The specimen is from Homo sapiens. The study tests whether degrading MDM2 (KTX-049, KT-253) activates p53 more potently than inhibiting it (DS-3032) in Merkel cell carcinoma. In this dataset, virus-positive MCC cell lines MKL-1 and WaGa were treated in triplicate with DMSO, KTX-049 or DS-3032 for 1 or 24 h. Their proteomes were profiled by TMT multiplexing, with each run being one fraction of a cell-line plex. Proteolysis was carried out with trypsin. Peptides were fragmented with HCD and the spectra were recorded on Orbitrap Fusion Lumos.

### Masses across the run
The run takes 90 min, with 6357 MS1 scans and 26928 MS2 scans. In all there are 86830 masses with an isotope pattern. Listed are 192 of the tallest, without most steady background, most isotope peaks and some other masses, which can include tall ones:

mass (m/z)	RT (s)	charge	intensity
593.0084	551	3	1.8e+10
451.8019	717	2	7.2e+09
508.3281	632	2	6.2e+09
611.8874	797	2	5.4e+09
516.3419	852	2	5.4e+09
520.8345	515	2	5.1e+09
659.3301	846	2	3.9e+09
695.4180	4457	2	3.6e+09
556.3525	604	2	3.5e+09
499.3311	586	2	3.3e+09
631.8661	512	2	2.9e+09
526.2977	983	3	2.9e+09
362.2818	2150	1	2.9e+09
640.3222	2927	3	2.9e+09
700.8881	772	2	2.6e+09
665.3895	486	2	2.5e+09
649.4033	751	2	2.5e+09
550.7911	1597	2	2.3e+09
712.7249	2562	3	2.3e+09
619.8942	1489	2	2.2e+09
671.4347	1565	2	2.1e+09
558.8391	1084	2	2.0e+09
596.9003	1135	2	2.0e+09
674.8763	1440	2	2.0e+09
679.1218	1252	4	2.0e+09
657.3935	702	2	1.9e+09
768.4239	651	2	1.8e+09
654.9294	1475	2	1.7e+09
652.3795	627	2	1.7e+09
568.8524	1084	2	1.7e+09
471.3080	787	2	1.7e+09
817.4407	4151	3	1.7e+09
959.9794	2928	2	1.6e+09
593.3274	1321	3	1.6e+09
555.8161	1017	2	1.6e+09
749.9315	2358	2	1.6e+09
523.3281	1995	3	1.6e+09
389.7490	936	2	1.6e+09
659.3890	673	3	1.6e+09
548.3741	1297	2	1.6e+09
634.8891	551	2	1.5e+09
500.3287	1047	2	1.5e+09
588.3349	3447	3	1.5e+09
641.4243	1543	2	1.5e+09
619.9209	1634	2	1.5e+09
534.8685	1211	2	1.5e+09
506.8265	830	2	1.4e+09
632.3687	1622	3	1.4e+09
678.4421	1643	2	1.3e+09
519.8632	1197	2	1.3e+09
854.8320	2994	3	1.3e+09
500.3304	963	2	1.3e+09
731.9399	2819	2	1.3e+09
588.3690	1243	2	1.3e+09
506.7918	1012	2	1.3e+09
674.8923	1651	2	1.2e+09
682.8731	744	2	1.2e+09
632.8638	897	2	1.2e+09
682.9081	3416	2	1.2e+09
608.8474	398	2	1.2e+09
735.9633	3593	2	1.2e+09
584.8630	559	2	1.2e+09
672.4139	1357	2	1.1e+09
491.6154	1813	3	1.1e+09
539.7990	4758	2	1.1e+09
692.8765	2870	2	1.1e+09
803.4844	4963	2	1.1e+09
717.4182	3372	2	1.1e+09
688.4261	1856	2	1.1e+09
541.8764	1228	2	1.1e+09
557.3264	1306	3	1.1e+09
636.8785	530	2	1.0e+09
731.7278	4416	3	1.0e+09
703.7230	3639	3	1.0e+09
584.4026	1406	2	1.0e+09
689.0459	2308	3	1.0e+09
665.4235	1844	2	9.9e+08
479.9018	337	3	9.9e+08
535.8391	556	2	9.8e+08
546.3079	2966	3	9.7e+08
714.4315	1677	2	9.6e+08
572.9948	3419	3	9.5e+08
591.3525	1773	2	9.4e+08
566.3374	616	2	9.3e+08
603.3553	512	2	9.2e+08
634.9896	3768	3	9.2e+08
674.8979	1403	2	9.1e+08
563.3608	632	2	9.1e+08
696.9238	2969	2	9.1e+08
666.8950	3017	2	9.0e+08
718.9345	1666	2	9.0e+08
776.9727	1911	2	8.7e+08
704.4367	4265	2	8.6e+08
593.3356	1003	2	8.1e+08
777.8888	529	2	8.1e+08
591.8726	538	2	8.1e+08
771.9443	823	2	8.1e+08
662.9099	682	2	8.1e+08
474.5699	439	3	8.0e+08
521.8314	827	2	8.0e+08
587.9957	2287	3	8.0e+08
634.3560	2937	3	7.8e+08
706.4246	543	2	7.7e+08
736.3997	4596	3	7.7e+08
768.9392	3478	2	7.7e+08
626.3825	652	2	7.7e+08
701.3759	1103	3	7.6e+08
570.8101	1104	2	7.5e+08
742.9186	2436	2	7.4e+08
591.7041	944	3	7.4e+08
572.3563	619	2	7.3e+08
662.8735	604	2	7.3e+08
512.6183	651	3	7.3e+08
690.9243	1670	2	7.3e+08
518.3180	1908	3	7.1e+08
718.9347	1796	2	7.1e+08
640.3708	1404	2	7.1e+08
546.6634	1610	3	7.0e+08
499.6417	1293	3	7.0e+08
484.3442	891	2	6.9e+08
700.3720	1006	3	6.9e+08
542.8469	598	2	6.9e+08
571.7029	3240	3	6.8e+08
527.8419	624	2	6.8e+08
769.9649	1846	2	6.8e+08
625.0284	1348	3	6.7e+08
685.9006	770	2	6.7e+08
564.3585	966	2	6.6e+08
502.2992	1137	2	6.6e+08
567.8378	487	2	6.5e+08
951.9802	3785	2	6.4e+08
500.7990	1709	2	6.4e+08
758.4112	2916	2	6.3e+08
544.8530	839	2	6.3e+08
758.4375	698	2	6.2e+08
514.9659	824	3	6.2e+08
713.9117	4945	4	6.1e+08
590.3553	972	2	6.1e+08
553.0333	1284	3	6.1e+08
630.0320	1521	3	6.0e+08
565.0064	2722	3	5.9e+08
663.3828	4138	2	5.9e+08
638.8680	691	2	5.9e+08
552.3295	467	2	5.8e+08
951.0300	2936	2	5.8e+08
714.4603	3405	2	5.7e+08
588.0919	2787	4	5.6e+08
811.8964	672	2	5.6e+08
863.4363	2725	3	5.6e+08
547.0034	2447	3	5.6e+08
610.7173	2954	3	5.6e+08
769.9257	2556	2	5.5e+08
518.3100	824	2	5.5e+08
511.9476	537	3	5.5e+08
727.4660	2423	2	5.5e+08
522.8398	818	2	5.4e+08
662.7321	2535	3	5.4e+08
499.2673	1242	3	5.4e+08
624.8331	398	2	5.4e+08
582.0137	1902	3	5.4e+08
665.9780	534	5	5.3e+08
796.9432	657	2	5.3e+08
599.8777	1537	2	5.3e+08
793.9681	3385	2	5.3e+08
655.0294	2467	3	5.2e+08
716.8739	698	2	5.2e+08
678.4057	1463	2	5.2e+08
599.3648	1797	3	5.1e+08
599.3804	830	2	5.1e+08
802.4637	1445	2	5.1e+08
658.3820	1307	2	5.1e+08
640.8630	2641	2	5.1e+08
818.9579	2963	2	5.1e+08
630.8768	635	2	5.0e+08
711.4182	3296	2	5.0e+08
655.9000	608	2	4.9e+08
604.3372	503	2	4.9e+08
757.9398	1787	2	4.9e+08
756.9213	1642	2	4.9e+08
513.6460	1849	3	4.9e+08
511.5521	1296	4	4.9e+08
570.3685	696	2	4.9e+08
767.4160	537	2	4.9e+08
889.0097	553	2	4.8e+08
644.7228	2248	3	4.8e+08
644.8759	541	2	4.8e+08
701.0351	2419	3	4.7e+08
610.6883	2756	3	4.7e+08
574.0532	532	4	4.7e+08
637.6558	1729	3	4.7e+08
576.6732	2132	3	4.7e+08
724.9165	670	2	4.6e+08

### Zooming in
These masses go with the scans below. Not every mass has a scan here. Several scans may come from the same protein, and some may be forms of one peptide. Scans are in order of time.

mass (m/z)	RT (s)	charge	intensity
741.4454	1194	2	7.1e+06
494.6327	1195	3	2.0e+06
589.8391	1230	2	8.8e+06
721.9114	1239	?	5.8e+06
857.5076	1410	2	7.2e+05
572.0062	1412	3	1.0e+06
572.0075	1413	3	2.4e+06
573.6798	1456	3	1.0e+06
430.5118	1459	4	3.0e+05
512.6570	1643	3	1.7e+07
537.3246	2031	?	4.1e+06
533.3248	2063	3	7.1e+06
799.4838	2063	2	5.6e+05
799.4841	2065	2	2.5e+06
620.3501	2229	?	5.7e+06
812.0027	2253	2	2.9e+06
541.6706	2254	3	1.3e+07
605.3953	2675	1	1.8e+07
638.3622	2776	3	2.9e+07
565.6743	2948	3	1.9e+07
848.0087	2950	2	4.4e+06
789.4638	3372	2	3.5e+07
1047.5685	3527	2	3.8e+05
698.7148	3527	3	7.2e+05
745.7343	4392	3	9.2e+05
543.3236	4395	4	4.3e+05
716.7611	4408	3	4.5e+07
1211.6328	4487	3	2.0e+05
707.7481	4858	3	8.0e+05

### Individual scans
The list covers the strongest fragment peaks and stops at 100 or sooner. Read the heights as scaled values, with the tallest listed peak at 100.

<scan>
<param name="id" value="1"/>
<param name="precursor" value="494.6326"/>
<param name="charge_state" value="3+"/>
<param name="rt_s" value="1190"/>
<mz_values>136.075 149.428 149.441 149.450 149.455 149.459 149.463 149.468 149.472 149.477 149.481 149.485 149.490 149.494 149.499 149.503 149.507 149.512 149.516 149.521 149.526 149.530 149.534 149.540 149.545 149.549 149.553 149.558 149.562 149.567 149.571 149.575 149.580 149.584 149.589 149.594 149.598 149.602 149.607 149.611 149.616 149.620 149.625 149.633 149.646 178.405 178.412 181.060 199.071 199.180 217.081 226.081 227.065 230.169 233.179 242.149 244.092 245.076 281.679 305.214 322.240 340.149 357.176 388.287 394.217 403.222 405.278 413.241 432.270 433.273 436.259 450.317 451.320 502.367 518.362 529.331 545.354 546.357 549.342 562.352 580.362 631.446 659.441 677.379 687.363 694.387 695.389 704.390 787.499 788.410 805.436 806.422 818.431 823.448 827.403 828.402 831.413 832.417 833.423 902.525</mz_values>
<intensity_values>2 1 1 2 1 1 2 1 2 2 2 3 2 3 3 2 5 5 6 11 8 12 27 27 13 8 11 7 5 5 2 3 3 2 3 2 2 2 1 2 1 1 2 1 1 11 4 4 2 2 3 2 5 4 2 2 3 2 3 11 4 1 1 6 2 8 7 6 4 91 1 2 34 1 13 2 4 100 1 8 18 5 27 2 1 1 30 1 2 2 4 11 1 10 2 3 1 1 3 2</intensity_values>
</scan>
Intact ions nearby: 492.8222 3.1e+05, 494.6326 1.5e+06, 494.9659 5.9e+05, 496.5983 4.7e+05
Marked peaks:
y1+: 451.320
y2+: 580.362
y3+: 695.389
y4+: 823.448
b1+: 433.273
b2+: 546.357
b3+: 659.441
b4+: 787.499
b5+: 902.525
y2-H2O+: 562.352
y2-H2O++: 281.679
y3-H2O+: 677.379
y4-H2O+: 805.436
y4-NH3+: 806.422
y4-H2O++: 403.222
b2-NH3+: 529.331
a1+: 405.278
a2+: 518.362
a3+: 631.446
int. DE-CO: 217.081
int. DE-H2O: 227.065
int. LQ: 242.149
int. QD: 244.092
int. DE: 245.076
int. LQD: 357.176
tag ion: 305.214
Best candidate: [TMTpro]-QLLQDEK[TMTpro] (confidence 98%)

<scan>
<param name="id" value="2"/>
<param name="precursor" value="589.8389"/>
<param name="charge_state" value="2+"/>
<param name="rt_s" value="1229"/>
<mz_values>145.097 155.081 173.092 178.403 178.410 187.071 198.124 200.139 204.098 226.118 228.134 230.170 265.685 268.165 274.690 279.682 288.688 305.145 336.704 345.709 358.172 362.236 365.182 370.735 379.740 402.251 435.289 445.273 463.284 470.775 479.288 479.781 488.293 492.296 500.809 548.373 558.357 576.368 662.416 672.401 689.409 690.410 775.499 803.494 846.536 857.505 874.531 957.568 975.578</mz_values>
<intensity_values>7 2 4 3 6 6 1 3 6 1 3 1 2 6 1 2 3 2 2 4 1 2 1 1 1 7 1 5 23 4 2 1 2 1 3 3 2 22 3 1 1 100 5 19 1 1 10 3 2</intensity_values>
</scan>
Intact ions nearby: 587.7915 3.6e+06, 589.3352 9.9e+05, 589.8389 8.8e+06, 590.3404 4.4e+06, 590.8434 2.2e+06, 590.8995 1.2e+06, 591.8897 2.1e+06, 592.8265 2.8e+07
Marked peaks:
y2+: 204.098
y3+: 305.145
b1+: 362.236
b2+: 463.284
b3+: 576.368
b4+: 690.410
b5+: 803.494
b6+: 874.531
b7+: 975.578
y2-NH3+: 187.071
y4-H2O+: 358.172
b2-H2O+: 445.273
b3-H2O+: 558.357
b4-H2O+: 672.401
b6-NH3+: 857.505
b7-H2O+: 957.568
a2+: 435.289
a3+: 548.373
a4+: 662.416
a5+: 775.499
a6+: 846.536
int. AT-CO: 145.097
int. AT-H2O: 155.081
int. AT: 173.092
int. IN-CO: 200.139
int. IN: 228.134
Best candidate: [TMTpro]-GTINLATAN (confidence 99%)

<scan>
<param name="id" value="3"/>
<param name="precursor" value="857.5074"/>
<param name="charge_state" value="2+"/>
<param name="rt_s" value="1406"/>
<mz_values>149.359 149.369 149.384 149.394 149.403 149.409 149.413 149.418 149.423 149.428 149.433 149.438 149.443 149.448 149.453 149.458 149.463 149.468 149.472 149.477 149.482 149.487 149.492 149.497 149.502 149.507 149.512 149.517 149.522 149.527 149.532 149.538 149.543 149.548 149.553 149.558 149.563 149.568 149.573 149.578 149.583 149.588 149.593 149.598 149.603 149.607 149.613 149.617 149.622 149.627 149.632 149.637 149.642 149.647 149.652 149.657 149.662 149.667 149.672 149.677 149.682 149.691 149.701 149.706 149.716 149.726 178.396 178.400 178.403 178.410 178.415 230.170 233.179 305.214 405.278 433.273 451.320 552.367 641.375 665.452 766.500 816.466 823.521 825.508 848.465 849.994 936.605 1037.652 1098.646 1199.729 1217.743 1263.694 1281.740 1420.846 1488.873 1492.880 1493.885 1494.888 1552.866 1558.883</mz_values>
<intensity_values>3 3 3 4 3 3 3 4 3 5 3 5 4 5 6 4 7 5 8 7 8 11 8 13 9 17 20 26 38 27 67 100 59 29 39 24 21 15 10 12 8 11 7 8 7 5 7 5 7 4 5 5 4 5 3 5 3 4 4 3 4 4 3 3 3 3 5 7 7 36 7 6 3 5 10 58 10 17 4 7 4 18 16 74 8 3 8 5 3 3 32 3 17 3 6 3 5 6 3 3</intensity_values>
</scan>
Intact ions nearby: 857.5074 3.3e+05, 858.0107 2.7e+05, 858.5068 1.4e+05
Marked peaks:
y1+: 451.320
y2+: 552.367
y3+: 665.452
y4+: 766.500
y5+: 823.521
y6+: 936.605
y7+: 1037.652
y9+: 1281.740
y9++: 641.375
b1+: 433.273
b9+: 1263.694
y9-CH4SO+: 1217.743
b8-CH4SO+: 1098.646
a1+: 405.278
parent-CH4SO++: 825.508
tag ion: 305.214
Best candidate: [TMTpro]-QPM[Oxidation]TLGTITK[TMTpro] (confidence 90%)

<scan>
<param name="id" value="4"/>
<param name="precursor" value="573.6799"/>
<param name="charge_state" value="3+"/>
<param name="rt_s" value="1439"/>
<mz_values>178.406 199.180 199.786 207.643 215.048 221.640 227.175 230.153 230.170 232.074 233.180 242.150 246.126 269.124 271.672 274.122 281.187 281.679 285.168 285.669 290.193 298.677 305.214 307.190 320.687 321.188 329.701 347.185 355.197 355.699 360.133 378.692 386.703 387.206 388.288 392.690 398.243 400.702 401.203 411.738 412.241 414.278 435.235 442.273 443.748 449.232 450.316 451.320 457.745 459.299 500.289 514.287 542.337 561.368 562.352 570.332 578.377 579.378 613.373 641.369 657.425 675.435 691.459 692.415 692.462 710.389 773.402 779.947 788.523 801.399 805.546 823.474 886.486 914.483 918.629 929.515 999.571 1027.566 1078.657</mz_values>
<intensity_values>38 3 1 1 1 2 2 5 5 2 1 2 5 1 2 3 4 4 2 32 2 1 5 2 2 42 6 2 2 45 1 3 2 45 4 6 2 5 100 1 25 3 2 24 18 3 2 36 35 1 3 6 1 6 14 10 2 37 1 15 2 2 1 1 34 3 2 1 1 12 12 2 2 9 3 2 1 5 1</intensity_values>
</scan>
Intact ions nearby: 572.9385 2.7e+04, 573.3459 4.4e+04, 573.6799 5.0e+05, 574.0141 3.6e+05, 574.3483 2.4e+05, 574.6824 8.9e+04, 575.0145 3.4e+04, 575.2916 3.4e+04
Marked peaks:
y1+: 451.320
y2+: 579.378
y2++: 290.193
y3+: 692.462
y4+: 805.546
y5+: 918.629
y6+: 1078.657
b1+: 442.273
b1++: 221.640
b2+: 570.332
b2++: 285.669
b3+: 641.369
b3++: 321.188
b4+: 801.399
b4++: 401.203
b5+: 914.483
b5++: 457.745
b6+: 1027.566
b6++: 514.287
y2-H2O+: 561.368
y2-NH3+: 562.352
y2-NH3++: 281.679
y3-NH3+: 675.435
y4-NH3+: 788.523
b4-NH3++: 392.690
b5-NH3++: 449.232
a1+: 414.278
a2+: 542.337
a3+: 613.373
a4+: 773.402
a5+: 886.486
a6+: 999.571
int. LL-CO: 199.180
int. LL: 227.175
int. AC[Carbamidomethyl]: 232.074
int. LQ: 242.150
int. C[Carbamidomethyl]L-CO: 246.126
int. C[Carbamidomethyl]L: 274.122
int. QAC[Carbamidomethyl]: 360.133
int. C[Carbamidomethyl]LL: 387.206
int. C[Carbamidomethyl]LLL: 500.289
tag ion: 305.214
Best candidate: [TMTpro]-HQAC[Carbamidomethyl]LLLQK[TMTpro] (confidence 99%)

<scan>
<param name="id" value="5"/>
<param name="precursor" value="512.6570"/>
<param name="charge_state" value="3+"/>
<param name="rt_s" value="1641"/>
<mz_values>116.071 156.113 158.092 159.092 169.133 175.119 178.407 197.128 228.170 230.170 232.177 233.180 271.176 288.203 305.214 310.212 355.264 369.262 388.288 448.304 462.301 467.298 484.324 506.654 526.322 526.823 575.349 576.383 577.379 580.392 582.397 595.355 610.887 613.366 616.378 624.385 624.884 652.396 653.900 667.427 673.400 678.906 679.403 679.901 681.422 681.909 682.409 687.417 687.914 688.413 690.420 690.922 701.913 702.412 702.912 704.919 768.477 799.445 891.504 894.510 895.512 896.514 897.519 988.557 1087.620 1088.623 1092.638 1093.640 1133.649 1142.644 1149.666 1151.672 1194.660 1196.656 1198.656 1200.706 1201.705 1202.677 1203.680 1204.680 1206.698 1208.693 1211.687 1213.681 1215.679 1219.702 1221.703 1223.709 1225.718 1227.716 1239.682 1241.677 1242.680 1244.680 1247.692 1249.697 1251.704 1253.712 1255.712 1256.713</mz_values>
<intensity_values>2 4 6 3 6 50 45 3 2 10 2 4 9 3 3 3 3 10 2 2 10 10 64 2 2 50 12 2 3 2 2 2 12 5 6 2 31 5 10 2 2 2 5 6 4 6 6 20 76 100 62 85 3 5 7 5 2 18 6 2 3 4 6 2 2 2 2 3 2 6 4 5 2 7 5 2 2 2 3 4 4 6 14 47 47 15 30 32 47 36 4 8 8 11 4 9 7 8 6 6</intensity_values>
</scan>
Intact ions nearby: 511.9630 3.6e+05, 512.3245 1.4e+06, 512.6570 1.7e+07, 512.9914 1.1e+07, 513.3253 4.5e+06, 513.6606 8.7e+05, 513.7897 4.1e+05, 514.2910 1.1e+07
Marked peaks:
y1+: 175.119
y2+: 288.203
y4+: 484.324
y5+: 613.366
y6+: 799.445
b1++: 369.262
b2++: 462.301
b3++: 526.823
b4++: 575.349
b5++: 624.884
b6++: 681.422
y1-NH3+: 158.092
y2-NH3+: 271.176
y4-NH3+: 467.298
y5-H2O+: 595.355
parent-H2O+++: 506.654
parent++: 768.477
int. PVL: 310.212
W immonium: 159.092
tag ion: 305.214
Best candidate: [TMTpro]-K[TMTpro]WEPVLR (confidence 99%)

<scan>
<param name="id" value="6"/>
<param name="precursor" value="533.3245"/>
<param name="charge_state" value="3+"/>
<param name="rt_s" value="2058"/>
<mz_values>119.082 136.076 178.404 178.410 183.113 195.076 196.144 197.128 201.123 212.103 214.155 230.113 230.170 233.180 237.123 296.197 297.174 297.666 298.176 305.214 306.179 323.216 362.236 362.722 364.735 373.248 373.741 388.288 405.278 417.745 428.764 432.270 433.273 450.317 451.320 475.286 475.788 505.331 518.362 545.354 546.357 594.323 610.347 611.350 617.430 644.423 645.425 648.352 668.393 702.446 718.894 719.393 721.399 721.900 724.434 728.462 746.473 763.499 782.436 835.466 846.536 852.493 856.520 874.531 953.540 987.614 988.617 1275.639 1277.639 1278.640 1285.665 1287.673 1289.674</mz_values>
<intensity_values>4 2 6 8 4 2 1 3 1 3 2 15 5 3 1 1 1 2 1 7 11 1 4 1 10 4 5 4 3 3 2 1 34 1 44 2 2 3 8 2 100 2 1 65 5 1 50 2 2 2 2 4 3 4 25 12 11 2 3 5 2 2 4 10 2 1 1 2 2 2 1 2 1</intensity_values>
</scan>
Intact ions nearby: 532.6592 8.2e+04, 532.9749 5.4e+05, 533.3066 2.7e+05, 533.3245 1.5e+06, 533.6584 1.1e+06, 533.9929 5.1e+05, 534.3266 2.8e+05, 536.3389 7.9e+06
Marked peaks:
y1+: 451.320
y2+: 611.350
y2++: 306.179
y3+: 724.434
y3++: 362.722
y4+: 852.493
y5+: 953.540
b1+: 362.236
b2+: 433.273
b3+: 546.357
b4+: 645.425
b5+: 746.473
b6+: 874.531
b7+: 987.614
y2-NH3+: 594.323
y2-NH3++: 297.666
y4-NH3+: 835.466
b5-H2O+: 728.462
b6-H2O+: 856.520
a2+: 405.278
a3+: 518.362
a4+: 617.430
a6+: 846.536
int. VT-H2O: 183.113
int. VT: 201.123
int. TQ-H2O: 212.103
int. TQ: 230.113
tag ion: 305.214
b7+ 13C: 988.617
Best candidate: [TMTpro]-GALVTQLC[Carbamidomethyl]K[TMTpro] (confidence 99%)

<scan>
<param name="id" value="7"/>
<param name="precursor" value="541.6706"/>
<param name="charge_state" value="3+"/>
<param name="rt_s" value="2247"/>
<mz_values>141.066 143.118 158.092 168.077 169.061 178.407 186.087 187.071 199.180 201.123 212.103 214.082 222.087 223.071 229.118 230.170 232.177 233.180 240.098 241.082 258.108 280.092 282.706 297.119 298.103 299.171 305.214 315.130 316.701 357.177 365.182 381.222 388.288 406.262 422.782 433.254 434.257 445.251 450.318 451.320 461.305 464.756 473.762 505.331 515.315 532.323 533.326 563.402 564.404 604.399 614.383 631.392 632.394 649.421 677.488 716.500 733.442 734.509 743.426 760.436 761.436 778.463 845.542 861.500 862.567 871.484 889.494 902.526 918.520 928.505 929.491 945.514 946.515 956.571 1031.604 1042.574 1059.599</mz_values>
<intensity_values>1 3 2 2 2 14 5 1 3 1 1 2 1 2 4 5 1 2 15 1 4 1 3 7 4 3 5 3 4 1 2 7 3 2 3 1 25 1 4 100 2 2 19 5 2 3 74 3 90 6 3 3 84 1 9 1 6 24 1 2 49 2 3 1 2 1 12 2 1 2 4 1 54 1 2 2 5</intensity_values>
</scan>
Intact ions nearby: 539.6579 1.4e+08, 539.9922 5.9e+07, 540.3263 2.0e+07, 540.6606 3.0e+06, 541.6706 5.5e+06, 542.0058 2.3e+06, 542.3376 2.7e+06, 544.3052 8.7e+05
Marked peaks:
y1+: 451.320
y2+: 564.404
y2++: 282.706
y3+: 677.488
y4+: 734.509
y5+: 862.567
b1+: 434.257
b2+: 533.326
b3+: 632.394
b4+: 761.436
b5+: 889.494
b6+: 946.515
b7+: 1059.599
y4-H2O+: 716.500
y5-NH3+: 845.542
b2-H2O+: 515.315
b3-H2O+: 614.383
b4-H2O+: 743.426
b5-H2O+: 871.484
b6-H2O+: 928.505
b6-NH3+: 929.491
b7-NH3+: 1042.574
a1+: 406.262
a2+: 505.331
a3+: 604.399
a4+: 733.442
a5+: 861.500
a6+: 918.520
a7+: 1031.604
int. QG-CO: 158.092
int. QG: 186.087
int. VE-CO: 201.123
int. VE: 229.118
int. EQ-H2O: 240.098
int. EQ: 258.108
int. EQG-H2O: 297.119
int. QGL: 299.171
int. EQG: 315.130
int. VEQ: 357.177
tag ion: 305.214
Best candidate: [TMTpro]-EVVEQGLLK[TMTpro] (confidence 99%)

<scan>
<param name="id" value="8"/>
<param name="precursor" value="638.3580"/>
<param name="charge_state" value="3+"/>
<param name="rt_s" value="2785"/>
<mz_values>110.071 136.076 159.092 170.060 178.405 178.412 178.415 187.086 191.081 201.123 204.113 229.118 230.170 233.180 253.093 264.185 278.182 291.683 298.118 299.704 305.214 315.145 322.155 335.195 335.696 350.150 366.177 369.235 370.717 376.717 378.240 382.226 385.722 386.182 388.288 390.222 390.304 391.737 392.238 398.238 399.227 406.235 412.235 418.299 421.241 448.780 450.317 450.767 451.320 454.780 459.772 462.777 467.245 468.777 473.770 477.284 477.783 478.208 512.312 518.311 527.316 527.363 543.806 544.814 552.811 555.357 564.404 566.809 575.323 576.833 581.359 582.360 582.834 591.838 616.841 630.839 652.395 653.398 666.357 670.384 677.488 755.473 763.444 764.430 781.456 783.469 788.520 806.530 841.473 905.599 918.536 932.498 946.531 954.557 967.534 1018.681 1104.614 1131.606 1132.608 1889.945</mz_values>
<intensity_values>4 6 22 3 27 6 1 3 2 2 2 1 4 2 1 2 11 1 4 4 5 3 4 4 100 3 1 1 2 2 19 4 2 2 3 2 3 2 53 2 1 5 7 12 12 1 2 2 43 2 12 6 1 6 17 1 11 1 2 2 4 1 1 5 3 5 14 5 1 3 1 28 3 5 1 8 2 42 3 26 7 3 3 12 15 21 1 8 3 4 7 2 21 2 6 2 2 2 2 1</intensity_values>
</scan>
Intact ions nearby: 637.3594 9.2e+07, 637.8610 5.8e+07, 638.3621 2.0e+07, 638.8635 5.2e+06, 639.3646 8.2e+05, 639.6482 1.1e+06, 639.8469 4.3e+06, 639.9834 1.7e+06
Marked peaks:
y1+: 451.320
y2+: 582.360
y2++: 291.683
y3+: 653.398
y4+: 781.456
y5+: 967.534
b1+: 418.299
b2+: 555.357
b2++: 278.182
b3+: 670.384
b3++: 335.696
b4+: 783.469
b4++: 392.238
b5+: 946.531
b5++: 473.770
b6+: 1132.608
b6++: 566.809
b7++: 630.839
b8++: 666.357
y4-H2O+: 763.444
y4-NH3+: 764.430
a1+: 390.304
a2+: 527.363
a4+: 755.473
a5+: 918.536
a6+: 1104.614
int. DL-CO: 201.123
int. DL: 229.118
int. HD: 253.093
int. WQ: 315.145
int. YW-CO: 322.155
int. YW: 350.150
int. HDL: 366.177
int. WQA: 386.182
int. YWQ: 478.208
H immonium: 110.071
Y immonium: 136.076
W immonium: 159.092
tag ion: 305.214
Best candidate: [TMTpro]-LHDLYWQAMK[TMTpro] (confidence 99%)

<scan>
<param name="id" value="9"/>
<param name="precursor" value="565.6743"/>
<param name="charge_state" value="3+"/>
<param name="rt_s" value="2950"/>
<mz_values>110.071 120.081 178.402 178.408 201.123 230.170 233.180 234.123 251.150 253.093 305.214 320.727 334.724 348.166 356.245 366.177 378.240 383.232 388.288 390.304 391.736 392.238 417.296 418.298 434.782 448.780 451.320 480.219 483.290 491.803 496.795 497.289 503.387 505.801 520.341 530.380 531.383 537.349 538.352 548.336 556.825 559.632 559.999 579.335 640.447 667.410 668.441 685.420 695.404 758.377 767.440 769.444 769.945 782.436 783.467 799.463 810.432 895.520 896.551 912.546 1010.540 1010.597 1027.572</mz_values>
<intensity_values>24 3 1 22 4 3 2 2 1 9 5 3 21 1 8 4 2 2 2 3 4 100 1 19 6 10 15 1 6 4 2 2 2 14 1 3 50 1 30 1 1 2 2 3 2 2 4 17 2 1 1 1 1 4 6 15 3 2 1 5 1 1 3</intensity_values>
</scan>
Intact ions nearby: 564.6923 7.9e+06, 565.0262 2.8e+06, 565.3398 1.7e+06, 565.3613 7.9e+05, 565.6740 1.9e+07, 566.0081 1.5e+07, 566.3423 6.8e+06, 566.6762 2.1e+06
Marked peaks:
y1+: 451.320
y2+: 538.352
y3+: 685.420
y4+: 799.463
y5+: 912.546
y6+: 1027.572
b1+: 418.298
b2+: 531.383
b3+: 668.441
b3++: 334.724
b4+: 783.467
b4++: 392.238
b5+: 896.551
b5++: 448.780
b6+: 1010.597
b6++: 505.801
b7++: 579.335
y2-H2O+: 520.341
y3-H2O+: 667.410
y4-NH3+: 782.436
y5-NH3+: 895.520
y6-NH3+: 1010.540
b4-H2O++: 383.232
b6-H2O++: 496.795
b6-NH3++: 497.289
a1+: 390.304
a2+: 503.387
a3+: 640.447
parent-NH3+++: 559.999
int. LH: 251.150
int. HD: 253.093
int. LHD: 366.177
int. HDLN: 480.219
H immonium: 110.071
F immonium: 120.081
tag ion: 305.214
Best candidate: [TMTpro]-LLHDLNFSK[TMTpro] (confidence 99%)

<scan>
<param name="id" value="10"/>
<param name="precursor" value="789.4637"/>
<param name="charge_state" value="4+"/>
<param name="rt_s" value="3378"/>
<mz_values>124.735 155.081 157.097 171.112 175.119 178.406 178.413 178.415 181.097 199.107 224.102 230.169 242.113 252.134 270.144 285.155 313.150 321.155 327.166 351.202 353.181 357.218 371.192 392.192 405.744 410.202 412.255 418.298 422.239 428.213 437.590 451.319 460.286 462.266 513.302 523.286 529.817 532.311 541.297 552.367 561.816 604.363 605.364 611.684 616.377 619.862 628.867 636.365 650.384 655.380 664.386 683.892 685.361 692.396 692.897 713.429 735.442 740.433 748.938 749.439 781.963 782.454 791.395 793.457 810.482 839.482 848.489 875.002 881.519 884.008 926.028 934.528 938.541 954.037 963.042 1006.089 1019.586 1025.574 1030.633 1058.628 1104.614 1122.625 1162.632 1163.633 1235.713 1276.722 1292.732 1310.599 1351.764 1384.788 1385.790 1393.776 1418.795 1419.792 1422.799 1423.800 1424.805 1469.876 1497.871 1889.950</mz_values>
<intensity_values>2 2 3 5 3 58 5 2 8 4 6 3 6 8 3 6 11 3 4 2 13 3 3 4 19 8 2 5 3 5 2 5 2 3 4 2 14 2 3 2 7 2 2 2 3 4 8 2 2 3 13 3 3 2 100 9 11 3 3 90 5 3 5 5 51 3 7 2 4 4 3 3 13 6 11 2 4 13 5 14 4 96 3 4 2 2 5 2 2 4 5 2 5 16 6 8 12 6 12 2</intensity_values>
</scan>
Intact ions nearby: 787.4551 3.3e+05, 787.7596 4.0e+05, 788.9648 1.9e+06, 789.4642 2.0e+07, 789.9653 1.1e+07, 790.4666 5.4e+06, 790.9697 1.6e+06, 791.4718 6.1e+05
Marked peaks: -
Best candidate: unidentified

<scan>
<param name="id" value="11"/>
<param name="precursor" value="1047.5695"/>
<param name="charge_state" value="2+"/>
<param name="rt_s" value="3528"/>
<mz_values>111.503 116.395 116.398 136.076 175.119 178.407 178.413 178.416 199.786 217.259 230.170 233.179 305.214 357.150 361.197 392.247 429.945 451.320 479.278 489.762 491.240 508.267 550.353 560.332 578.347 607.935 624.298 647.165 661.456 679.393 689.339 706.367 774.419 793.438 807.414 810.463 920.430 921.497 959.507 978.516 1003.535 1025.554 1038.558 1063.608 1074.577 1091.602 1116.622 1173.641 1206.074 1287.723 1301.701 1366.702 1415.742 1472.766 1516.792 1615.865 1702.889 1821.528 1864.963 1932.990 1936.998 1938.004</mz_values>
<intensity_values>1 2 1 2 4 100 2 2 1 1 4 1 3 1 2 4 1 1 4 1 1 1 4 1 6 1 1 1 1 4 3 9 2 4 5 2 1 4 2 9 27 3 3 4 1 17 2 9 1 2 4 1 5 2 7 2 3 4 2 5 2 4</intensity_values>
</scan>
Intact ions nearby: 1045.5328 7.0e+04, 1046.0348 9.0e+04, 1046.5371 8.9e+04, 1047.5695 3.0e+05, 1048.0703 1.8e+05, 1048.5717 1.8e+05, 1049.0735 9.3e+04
Marked peaks:
y1+: 175.119
y2+: 361.197
y3+: 508.267
y5+: 706.367
y6+: 807.414
y8+: 1003.535
y9+: 1116.622
y10+: 1173.641
y11+: 1301.701
y12+: 1415.742
y13+: 1516.792
y14+: 1615.865
y15+: 1702.889
b1+: 392.247
b2+: 479.278
b3+: 578.347
b4+: 679.393
b5+: 793.438
b6+: 921.497
b7+: 978.516
b8+: 1091.602
b10+: 1287.723
y3-NH3+: 491.240
y5-NH3+: 689.339
b3-H2O+: 560.332
b8-NH3+: 1074.577
a3+: 550.353
a8+: 1063.608
parent-H2O++: 1038.558
tag ion: 305.214
Best candidate: [TMTpro]-SSVTNQGLPVTPTFWR (confidence 99%)

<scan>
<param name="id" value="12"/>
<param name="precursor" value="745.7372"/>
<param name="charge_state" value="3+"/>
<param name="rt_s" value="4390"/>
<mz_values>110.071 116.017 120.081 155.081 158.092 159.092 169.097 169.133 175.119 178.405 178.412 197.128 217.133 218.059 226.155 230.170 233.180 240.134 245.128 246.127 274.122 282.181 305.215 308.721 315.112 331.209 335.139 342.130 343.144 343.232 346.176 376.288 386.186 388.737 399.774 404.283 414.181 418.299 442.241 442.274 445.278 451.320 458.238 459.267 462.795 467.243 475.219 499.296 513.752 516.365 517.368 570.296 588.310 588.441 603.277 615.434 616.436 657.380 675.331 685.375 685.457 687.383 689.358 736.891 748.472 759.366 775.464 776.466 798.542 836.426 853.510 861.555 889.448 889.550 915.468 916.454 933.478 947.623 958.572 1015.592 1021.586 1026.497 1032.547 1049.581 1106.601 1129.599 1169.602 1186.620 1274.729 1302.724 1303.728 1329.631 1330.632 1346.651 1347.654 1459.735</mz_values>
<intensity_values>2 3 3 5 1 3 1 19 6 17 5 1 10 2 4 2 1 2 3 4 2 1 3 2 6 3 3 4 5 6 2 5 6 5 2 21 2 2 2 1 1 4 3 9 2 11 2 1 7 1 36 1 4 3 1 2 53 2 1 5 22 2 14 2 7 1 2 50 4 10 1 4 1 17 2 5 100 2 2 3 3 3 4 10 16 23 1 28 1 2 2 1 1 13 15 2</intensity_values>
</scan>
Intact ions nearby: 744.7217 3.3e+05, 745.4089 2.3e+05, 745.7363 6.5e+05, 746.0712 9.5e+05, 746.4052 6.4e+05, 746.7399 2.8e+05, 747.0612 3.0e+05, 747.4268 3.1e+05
Marked peaks:
y1+: 175.119
y3+: 331.209
y4+: 459.267
y5+: 588.310
y6+: 689.358
y7+: 836.426
y8+: 933.478
y8++: 467.243
y9+: 1032.547
y10+: 1129.599
y11+: 1186.620
y12+: 1346.651
y13+: 1459.735
b1+: 404.283
b2+: 517.368
b3+: 616.436
b4+: 776.466
b5+: 889.550
b6+: 1049.581
b7+: 1106.601
b9+: 1302.724
y1-NH3+: 158.092
y4-NH3+: 442.241
y5-H2O+: 570.296
y8-H2O+: 915.468
y8-H2O++: 458.238
y11-NH3+: 1169.602
y12-NH3+: 1329.631
a1+: 376.288
a3+: 588.441
a4+: 748.472
a5+: 861.555
a6+: 1021.586
a9+: 1274.729
int. GP: 155.081
int. PV-CO: 169.133
int. PV: 197.128
int. PF-CO: 217.133
int. C[Carbamidomethyl]G: 218.059
int. PF: 245.128
int. C[Carbamidomethyl]I-CO: 246.127
int. C[Carbamidomethyl]I: 274.122
int. C[Carbamidomethyl]GP: 315.112
int. PFT: 346.176
int. C[Carbamidomethyl]GPV: 414.181
int. PFTE: 475.219
int. PFTEQ: 603.277
F immonium: 120.081
tag ion: 305.215
b9+ 13C: 1303.728
y12-NH3+ 13C: 1330.632
y12+ 13C: 1347.654
Best candidate: [TMTpro]-VLVC[Carbamidomethyl]IC[Carbamidomethyl]GPVPFTEQGVR (confidence 99%)

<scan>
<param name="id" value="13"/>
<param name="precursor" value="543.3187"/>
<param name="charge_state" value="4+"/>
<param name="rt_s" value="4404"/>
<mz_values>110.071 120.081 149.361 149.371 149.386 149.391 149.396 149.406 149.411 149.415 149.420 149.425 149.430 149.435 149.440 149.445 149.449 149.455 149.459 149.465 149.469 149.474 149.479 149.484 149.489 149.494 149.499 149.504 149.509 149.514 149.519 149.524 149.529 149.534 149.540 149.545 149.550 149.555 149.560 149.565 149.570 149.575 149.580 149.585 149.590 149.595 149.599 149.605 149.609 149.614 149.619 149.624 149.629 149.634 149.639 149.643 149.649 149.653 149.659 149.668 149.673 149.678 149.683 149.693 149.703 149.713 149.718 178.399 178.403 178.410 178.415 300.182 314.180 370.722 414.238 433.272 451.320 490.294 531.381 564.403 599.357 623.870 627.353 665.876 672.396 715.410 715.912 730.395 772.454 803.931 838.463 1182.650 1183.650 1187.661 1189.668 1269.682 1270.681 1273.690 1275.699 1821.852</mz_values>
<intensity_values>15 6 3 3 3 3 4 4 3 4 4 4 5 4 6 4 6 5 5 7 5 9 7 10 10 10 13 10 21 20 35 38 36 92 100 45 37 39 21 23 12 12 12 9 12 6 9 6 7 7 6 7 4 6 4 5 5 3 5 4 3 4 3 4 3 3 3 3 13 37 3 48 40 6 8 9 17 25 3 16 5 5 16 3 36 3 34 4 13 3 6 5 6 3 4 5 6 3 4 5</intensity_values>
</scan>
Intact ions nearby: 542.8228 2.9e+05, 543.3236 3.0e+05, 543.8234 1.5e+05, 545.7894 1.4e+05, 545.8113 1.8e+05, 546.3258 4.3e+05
Marked peaks:
y1+: 451.320
y2+: 564.403
y8++: 623.870
y9++: 672.396
y10++: 715.912
y11++: 772.454
b1+: 433.272
b2+: 490.294
b3+: 627.353
b3++: 314.180
b4++: 370.722
b5++: 414.238
b11++: 730.395
b12++: 803.931
a3+: 599.357
H immonium: 110.071
F immonium: 120.081
Best candidate: [TMTpro]-QGHISPALLSEFLK[TMTpro], carrying a sodium ion in place of a proton (+21.982 Da) at an undetermined site (confidence 90%)

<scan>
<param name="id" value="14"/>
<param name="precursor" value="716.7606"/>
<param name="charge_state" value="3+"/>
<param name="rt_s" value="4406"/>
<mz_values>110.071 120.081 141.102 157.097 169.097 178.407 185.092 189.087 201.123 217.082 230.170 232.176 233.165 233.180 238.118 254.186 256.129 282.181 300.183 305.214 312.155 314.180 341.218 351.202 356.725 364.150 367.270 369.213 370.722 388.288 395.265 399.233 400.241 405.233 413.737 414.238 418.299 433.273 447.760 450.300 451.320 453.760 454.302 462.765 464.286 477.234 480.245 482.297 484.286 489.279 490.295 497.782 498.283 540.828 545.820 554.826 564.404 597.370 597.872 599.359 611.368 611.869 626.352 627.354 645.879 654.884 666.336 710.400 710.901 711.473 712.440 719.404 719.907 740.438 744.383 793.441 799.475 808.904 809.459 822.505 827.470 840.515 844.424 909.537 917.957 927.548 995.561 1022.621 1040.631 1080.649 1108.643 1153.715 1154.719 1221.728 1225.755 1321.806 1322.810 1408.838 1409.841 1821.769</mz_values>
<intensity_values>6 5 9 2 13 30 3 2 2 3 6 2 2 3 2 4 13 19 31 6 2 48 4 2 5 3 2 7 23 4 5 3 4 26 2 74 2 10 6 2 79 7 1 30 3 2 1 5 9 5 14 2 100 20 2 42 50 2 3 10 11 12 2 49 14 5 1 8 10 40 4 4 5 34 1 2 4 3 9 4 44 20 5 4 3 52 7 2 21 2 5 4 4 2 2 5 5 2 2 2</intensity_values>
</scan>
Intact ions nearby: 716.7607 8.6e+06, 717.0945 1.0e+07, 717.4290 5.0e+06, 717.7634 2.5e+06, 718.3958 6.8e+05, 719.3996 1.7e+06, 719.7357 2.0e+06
Against scan 13, the neutral mass is about 21.99 Da lighter. Shared peaks include scan 13's b1+, b2+, b3+, b3++, b4++, b5++, y1+ and y2+. Shifted by that mass, divided by the ion's charge: scan 13's b11++ to 719.404.
Marked peaks:
y1+: 451.320
y2+: 564.404
y3+: 711.473
y4+: 840.515
y5+: 927.548
y6+: 1040.631
y7+: 1153.715
y9+: 1321.806
y10+: 1408.838
b1+: 433.273
b2+: 490.295
b3+: 627.354
b3++: 314.180
b4+: 740.438
b4++: 370.722
b5+: 827.470
b5++: 414.238
b6++: 462.765
b7+: 995.561
b7++: 498.283
b8+: 1108.643
b8++: 554.826
b9+: 1221.728
b9++: 611.368
b10++: 654.884
b11++: 719.404
y4-H2O+: 822.505
y5-H2O+: 909.537
y6-H2O+: 1022.621
b5-H2O+: 809.459
b5-H2O++: 405.233
b6-H2O++: 453.760
b7-H2O++: 489.279
b8-H2O++: 545.820
b10-H2O++: 645.879
b11-H2O++: 710.400
a3+: 599.359
a4+: 712.440
a5+: 799.475
a8+: 1080.649
int. PA-CO: 141.102
int. SP-CO: 157.097
int. PA: 169.097
int. SP: 185.092
int. SE-CO: 189.087
int. IS: 201.123
int. SE: 217.082
int. SPA-H2O: 238.118
int. SPA: 256.129
int. PAL: 282.181
int. SEF: 364.150
int. ISPA: 369.213
int. PALL: 395.265
int. LSEF: 477.234
int. PALLS: 482.297
H immonium: 110.071
F immonium: 120.081
tag ion: 305.214
b9++ 13C: 611.869
b11-H2O++ 13C: 710.901
b11++ 13C: 719.907
y7+ 13C: 1154.719
y9+ 13C: 1322.810
y10+ 13C: 1409.841
Best candidate: [TMTpro]-QGHISPALLSEFLK[TMTpro] (confidence 99%)

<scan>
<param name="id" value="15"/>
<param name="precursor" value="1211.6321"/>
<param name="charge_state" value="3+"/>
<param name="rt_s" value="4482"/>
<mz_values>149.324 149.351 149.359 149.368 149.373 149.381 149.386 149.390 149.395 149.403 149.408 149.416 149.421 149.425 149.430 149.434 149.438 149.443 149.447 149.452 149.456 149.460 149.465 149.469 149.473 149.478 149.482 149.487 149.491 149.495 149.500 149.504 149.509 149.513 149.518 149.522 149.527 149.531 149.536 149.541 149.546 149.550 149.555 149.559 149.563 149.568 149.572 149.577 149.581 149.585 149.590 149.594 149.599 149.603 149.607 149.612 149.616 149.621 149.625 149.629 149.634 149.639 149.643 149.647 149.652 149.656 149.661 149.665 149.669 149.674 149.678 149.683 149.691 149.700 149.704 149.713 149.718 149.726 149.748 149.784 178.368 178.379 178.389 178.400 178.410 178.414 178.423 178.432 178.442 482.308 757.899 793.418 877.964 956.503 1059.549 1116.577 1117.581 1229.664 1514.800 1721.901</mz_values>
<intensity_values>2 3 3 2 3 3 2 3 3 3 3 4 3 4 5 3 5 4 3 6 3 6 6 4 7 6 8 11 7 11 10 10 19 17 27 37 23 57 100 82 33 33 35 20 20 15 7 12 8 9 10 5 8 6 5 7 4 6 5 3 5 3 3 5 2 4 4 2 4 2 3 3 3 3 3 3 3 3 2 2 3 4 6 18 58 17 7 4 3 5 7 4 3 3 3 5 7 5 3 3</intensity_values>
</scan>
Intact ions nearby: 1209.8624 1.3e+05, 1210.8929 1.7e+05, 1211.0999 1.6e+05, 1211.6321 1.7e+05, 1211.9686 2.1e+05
Marked peaks:
y4+: 482.308
y11+: 1059.549
y12+: 1116.577
y13+: 1229.664
b12+: 1514.800
b12++: 757.899
b13++: 793.418
b17++: 956.503
y12+ 13C: 1117.581
Best candidate: [TMTpro]-GPSPRPPATAYDAPASAFGSSLLGSGGSAFAPPLR at M+1 (confidence 60%); another sequence or form (confidence 40%)

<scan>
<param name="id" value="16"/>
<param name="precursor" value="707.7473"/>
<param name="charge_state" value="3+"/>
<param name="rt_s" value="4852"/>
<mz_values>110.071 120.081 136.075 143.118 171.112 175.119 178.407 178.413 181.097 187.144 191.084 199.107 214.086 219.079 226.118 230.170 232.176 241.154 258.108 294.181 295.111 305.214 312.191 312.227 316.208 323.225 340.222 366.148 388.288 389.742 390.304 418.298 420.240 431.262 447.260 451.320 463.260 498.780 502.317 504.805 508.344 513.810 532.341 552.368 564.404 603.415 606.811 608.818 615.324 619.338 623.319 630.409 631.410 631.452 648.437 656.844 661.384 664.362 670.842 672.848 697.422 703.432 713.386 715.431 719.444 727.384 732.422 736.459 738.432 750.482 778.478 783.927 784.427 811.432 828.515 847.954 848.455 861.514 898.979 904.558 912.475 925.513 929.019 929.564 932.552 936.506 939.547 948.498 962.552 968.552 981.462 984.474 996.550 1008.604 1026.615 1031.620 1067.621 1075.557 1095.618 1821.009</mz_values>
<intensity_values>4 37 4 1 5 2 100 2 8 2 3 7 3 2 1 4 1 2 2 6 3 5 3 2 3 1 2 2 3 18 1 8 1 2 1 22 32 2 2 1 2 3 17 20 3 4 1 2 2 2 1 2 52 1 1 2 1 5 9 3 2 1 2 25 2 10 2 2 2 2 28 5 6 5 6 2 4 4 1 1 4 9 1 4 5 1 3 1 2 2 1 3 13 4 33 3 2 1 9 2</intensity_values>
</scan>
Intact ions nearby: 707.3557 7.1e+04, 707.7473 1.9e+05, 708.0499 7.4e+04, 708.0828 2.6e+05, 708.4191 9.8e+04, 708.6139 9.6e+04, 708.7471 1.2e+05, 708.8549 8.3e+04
Marked peaks:
y1+: 451.320
y2+: 552.368
y3+: 715.431
y4+: 828.515
y5+: 929.564
y6+: 1026.615
y6++: 513.810
b1+: 418.298
b2+: 532.341
b3+: 631.410
b4+: 778.478
b5+: 925.513
b6+: 996.550
b7+: 1095.618
y3-H2O+: 697.422
y6-H2O+: 1008.604
y6-H2O++: 504.805
b5-CH4SO+: 861.514
b6-CH4SO+: 932.552
b7-CH4SO+: 1031.620
a1+: 390.304
a3+: 603.415
a4+: 750.482
a6+: 968.552
a7+: 1067.621
int. AV-CO: 143.118
int. AV: 171.112
int. PT-H2O: 181.097
int. M[Oxidation]A-CO: 191.084
int. PT: 199.107
int. M[Oxidation]A: 219.079
int. PTI-H2O: 294.181
int. FM[Oxidation]: 295.111
int. PTI: 312.191
int. FM[Oxidation]A: 366.148
F immonium: 120.081
Y immonium: 136.075
tag ion: 305.214
Best candidate: [TMTpro]-INVFM[Oxidation]AVPTIYTK[TMTpro] (confidence 99%)

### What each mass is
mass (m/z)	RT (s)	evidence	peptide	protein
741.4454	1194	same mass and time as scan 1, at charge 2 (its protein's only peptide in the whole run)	[TMTpro]-QLLQDEK[TMTpro]	TAX1BP1 (rests on one peptide)
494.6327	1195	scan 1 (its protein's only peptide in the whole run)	[TMTpro]-QLLQDEK[TMTpro]	TAX1BP1 (rests on one peptide)
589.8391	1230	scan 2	[TMTpro]-GTINLATAN	OSBP
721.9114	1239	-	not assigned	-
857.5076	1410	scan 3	[TMTpro]-QPM[Oxidation]TLGTITK[TMTpro]	BCAS3
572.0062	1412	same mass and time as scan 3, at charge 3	[TMTpro]-QPM[Oxidation]TLGTITK[TMTpro]	BCAS3
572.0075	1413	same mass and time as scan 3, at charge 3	[TMTpro]-QPM[Oxidation]TLGTITK[TMTpro]	BCAS3
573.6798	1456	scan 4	[TMTpro]-HQAC[Carbamidomethyl]LLLQK[TMTpro]	MYBBP1A
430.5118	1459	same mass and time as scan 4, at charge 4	[TMTpro]-HQAC[Carbamidomethyl]LLLQK[TMTpro]	MYBBP1A
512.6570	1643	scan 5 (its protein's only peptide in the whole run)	[TMTpro]-K[TMTpro]WEPVLR	DISC1 (rests on one peptide)
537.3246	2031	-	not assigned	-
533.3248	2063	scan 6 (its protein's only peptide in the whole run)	[TMTpro]-GALVTQLC[Carbamidomethyl]K[TMTpro]	TRAPPC3 (rests on one peptide)
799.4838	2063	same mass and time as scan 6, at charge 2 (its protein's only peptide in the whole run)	[TMTpro]-GALVTQLC[Carbamidomethyl]K[TMTpro]	TRAPPC3 (rests on one peptide)
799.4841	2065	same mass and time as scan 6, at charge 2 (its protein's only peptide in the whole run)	[TMTpro]-GALVTQLC[Carbamidomethyl]K[TMTpro]	TRAPPC3 (rests on one peptide)
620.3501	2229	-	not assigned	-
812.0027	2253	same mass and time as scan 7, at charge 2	[TMTpro]-EVVEQGLLK[TMTpro]	MYBBP1A
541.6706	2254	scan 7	[TMTpro]-EVVEQGLLK[TMTpro]	MYBBP1A
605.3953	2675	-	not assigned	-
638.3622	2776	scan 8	[TMTpro]-LHDLYWQAMK[TMTpro]	MYBBP1A
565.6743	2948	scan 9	[TMTpro]-LLHDLNFSK[TMTpro]	CYB5R4
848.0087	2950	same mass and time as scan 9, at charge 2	[TMTpro]-LLHDLNFSK[TMTpro]	CYB5R4
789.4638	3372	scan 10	not assigned	-
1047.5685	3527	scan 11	[TMTpro]-SSVTNQGLPVTPTFWR	MYBBP1A
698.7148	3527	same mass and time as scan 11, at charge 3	[TMTpro]-SSVTNQGLPVTPTFWR	MYBBP1A
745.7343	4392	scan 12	[TMTpro]-VLVC[Carbamidomethyl]IC[Carbamidomethyl]GPVPFTEQGVR	CYB5R4
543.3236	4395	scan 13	[TMTpro]-QGHISPALLSEFLK[TMTpro] with a sodium ion in place of a proton (+21.982 Da) (unlocalised)	CYB5R4
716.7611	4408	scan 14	[TMTpro]-QGHISPALLSEFLK[TMTpro]	CYB5R4
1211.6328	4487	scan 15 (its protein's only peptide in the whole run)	[TMTpro]-GPSPRPPATAYDAPASAFGSSLLGSGGSAFAPPLR at M+1 (uncertain)	PPP1R13L, if the peptide is right (rests on one peptide)
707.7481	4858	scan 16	[TMTpro]-INVFM[Oxidation]AVPTIYTK[TMTpro]	ACSF3

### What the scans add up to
- Scans 4, 7, 8 and 11: 4 peptides of Myb-binding protein 1A (MYBBP1A, Q9BQG0). These scans cover residues 287-295, 378-393, 1028-1036 and 1131-1140 of its 1328 residues.
- Scans 9, 12, 13 and 14: 3 peptides of Cytochrome b5 reductase 4 (CYB5R4, Q7L1T6). These scans cover residues 467-480 and 488-513 of its 521 residues.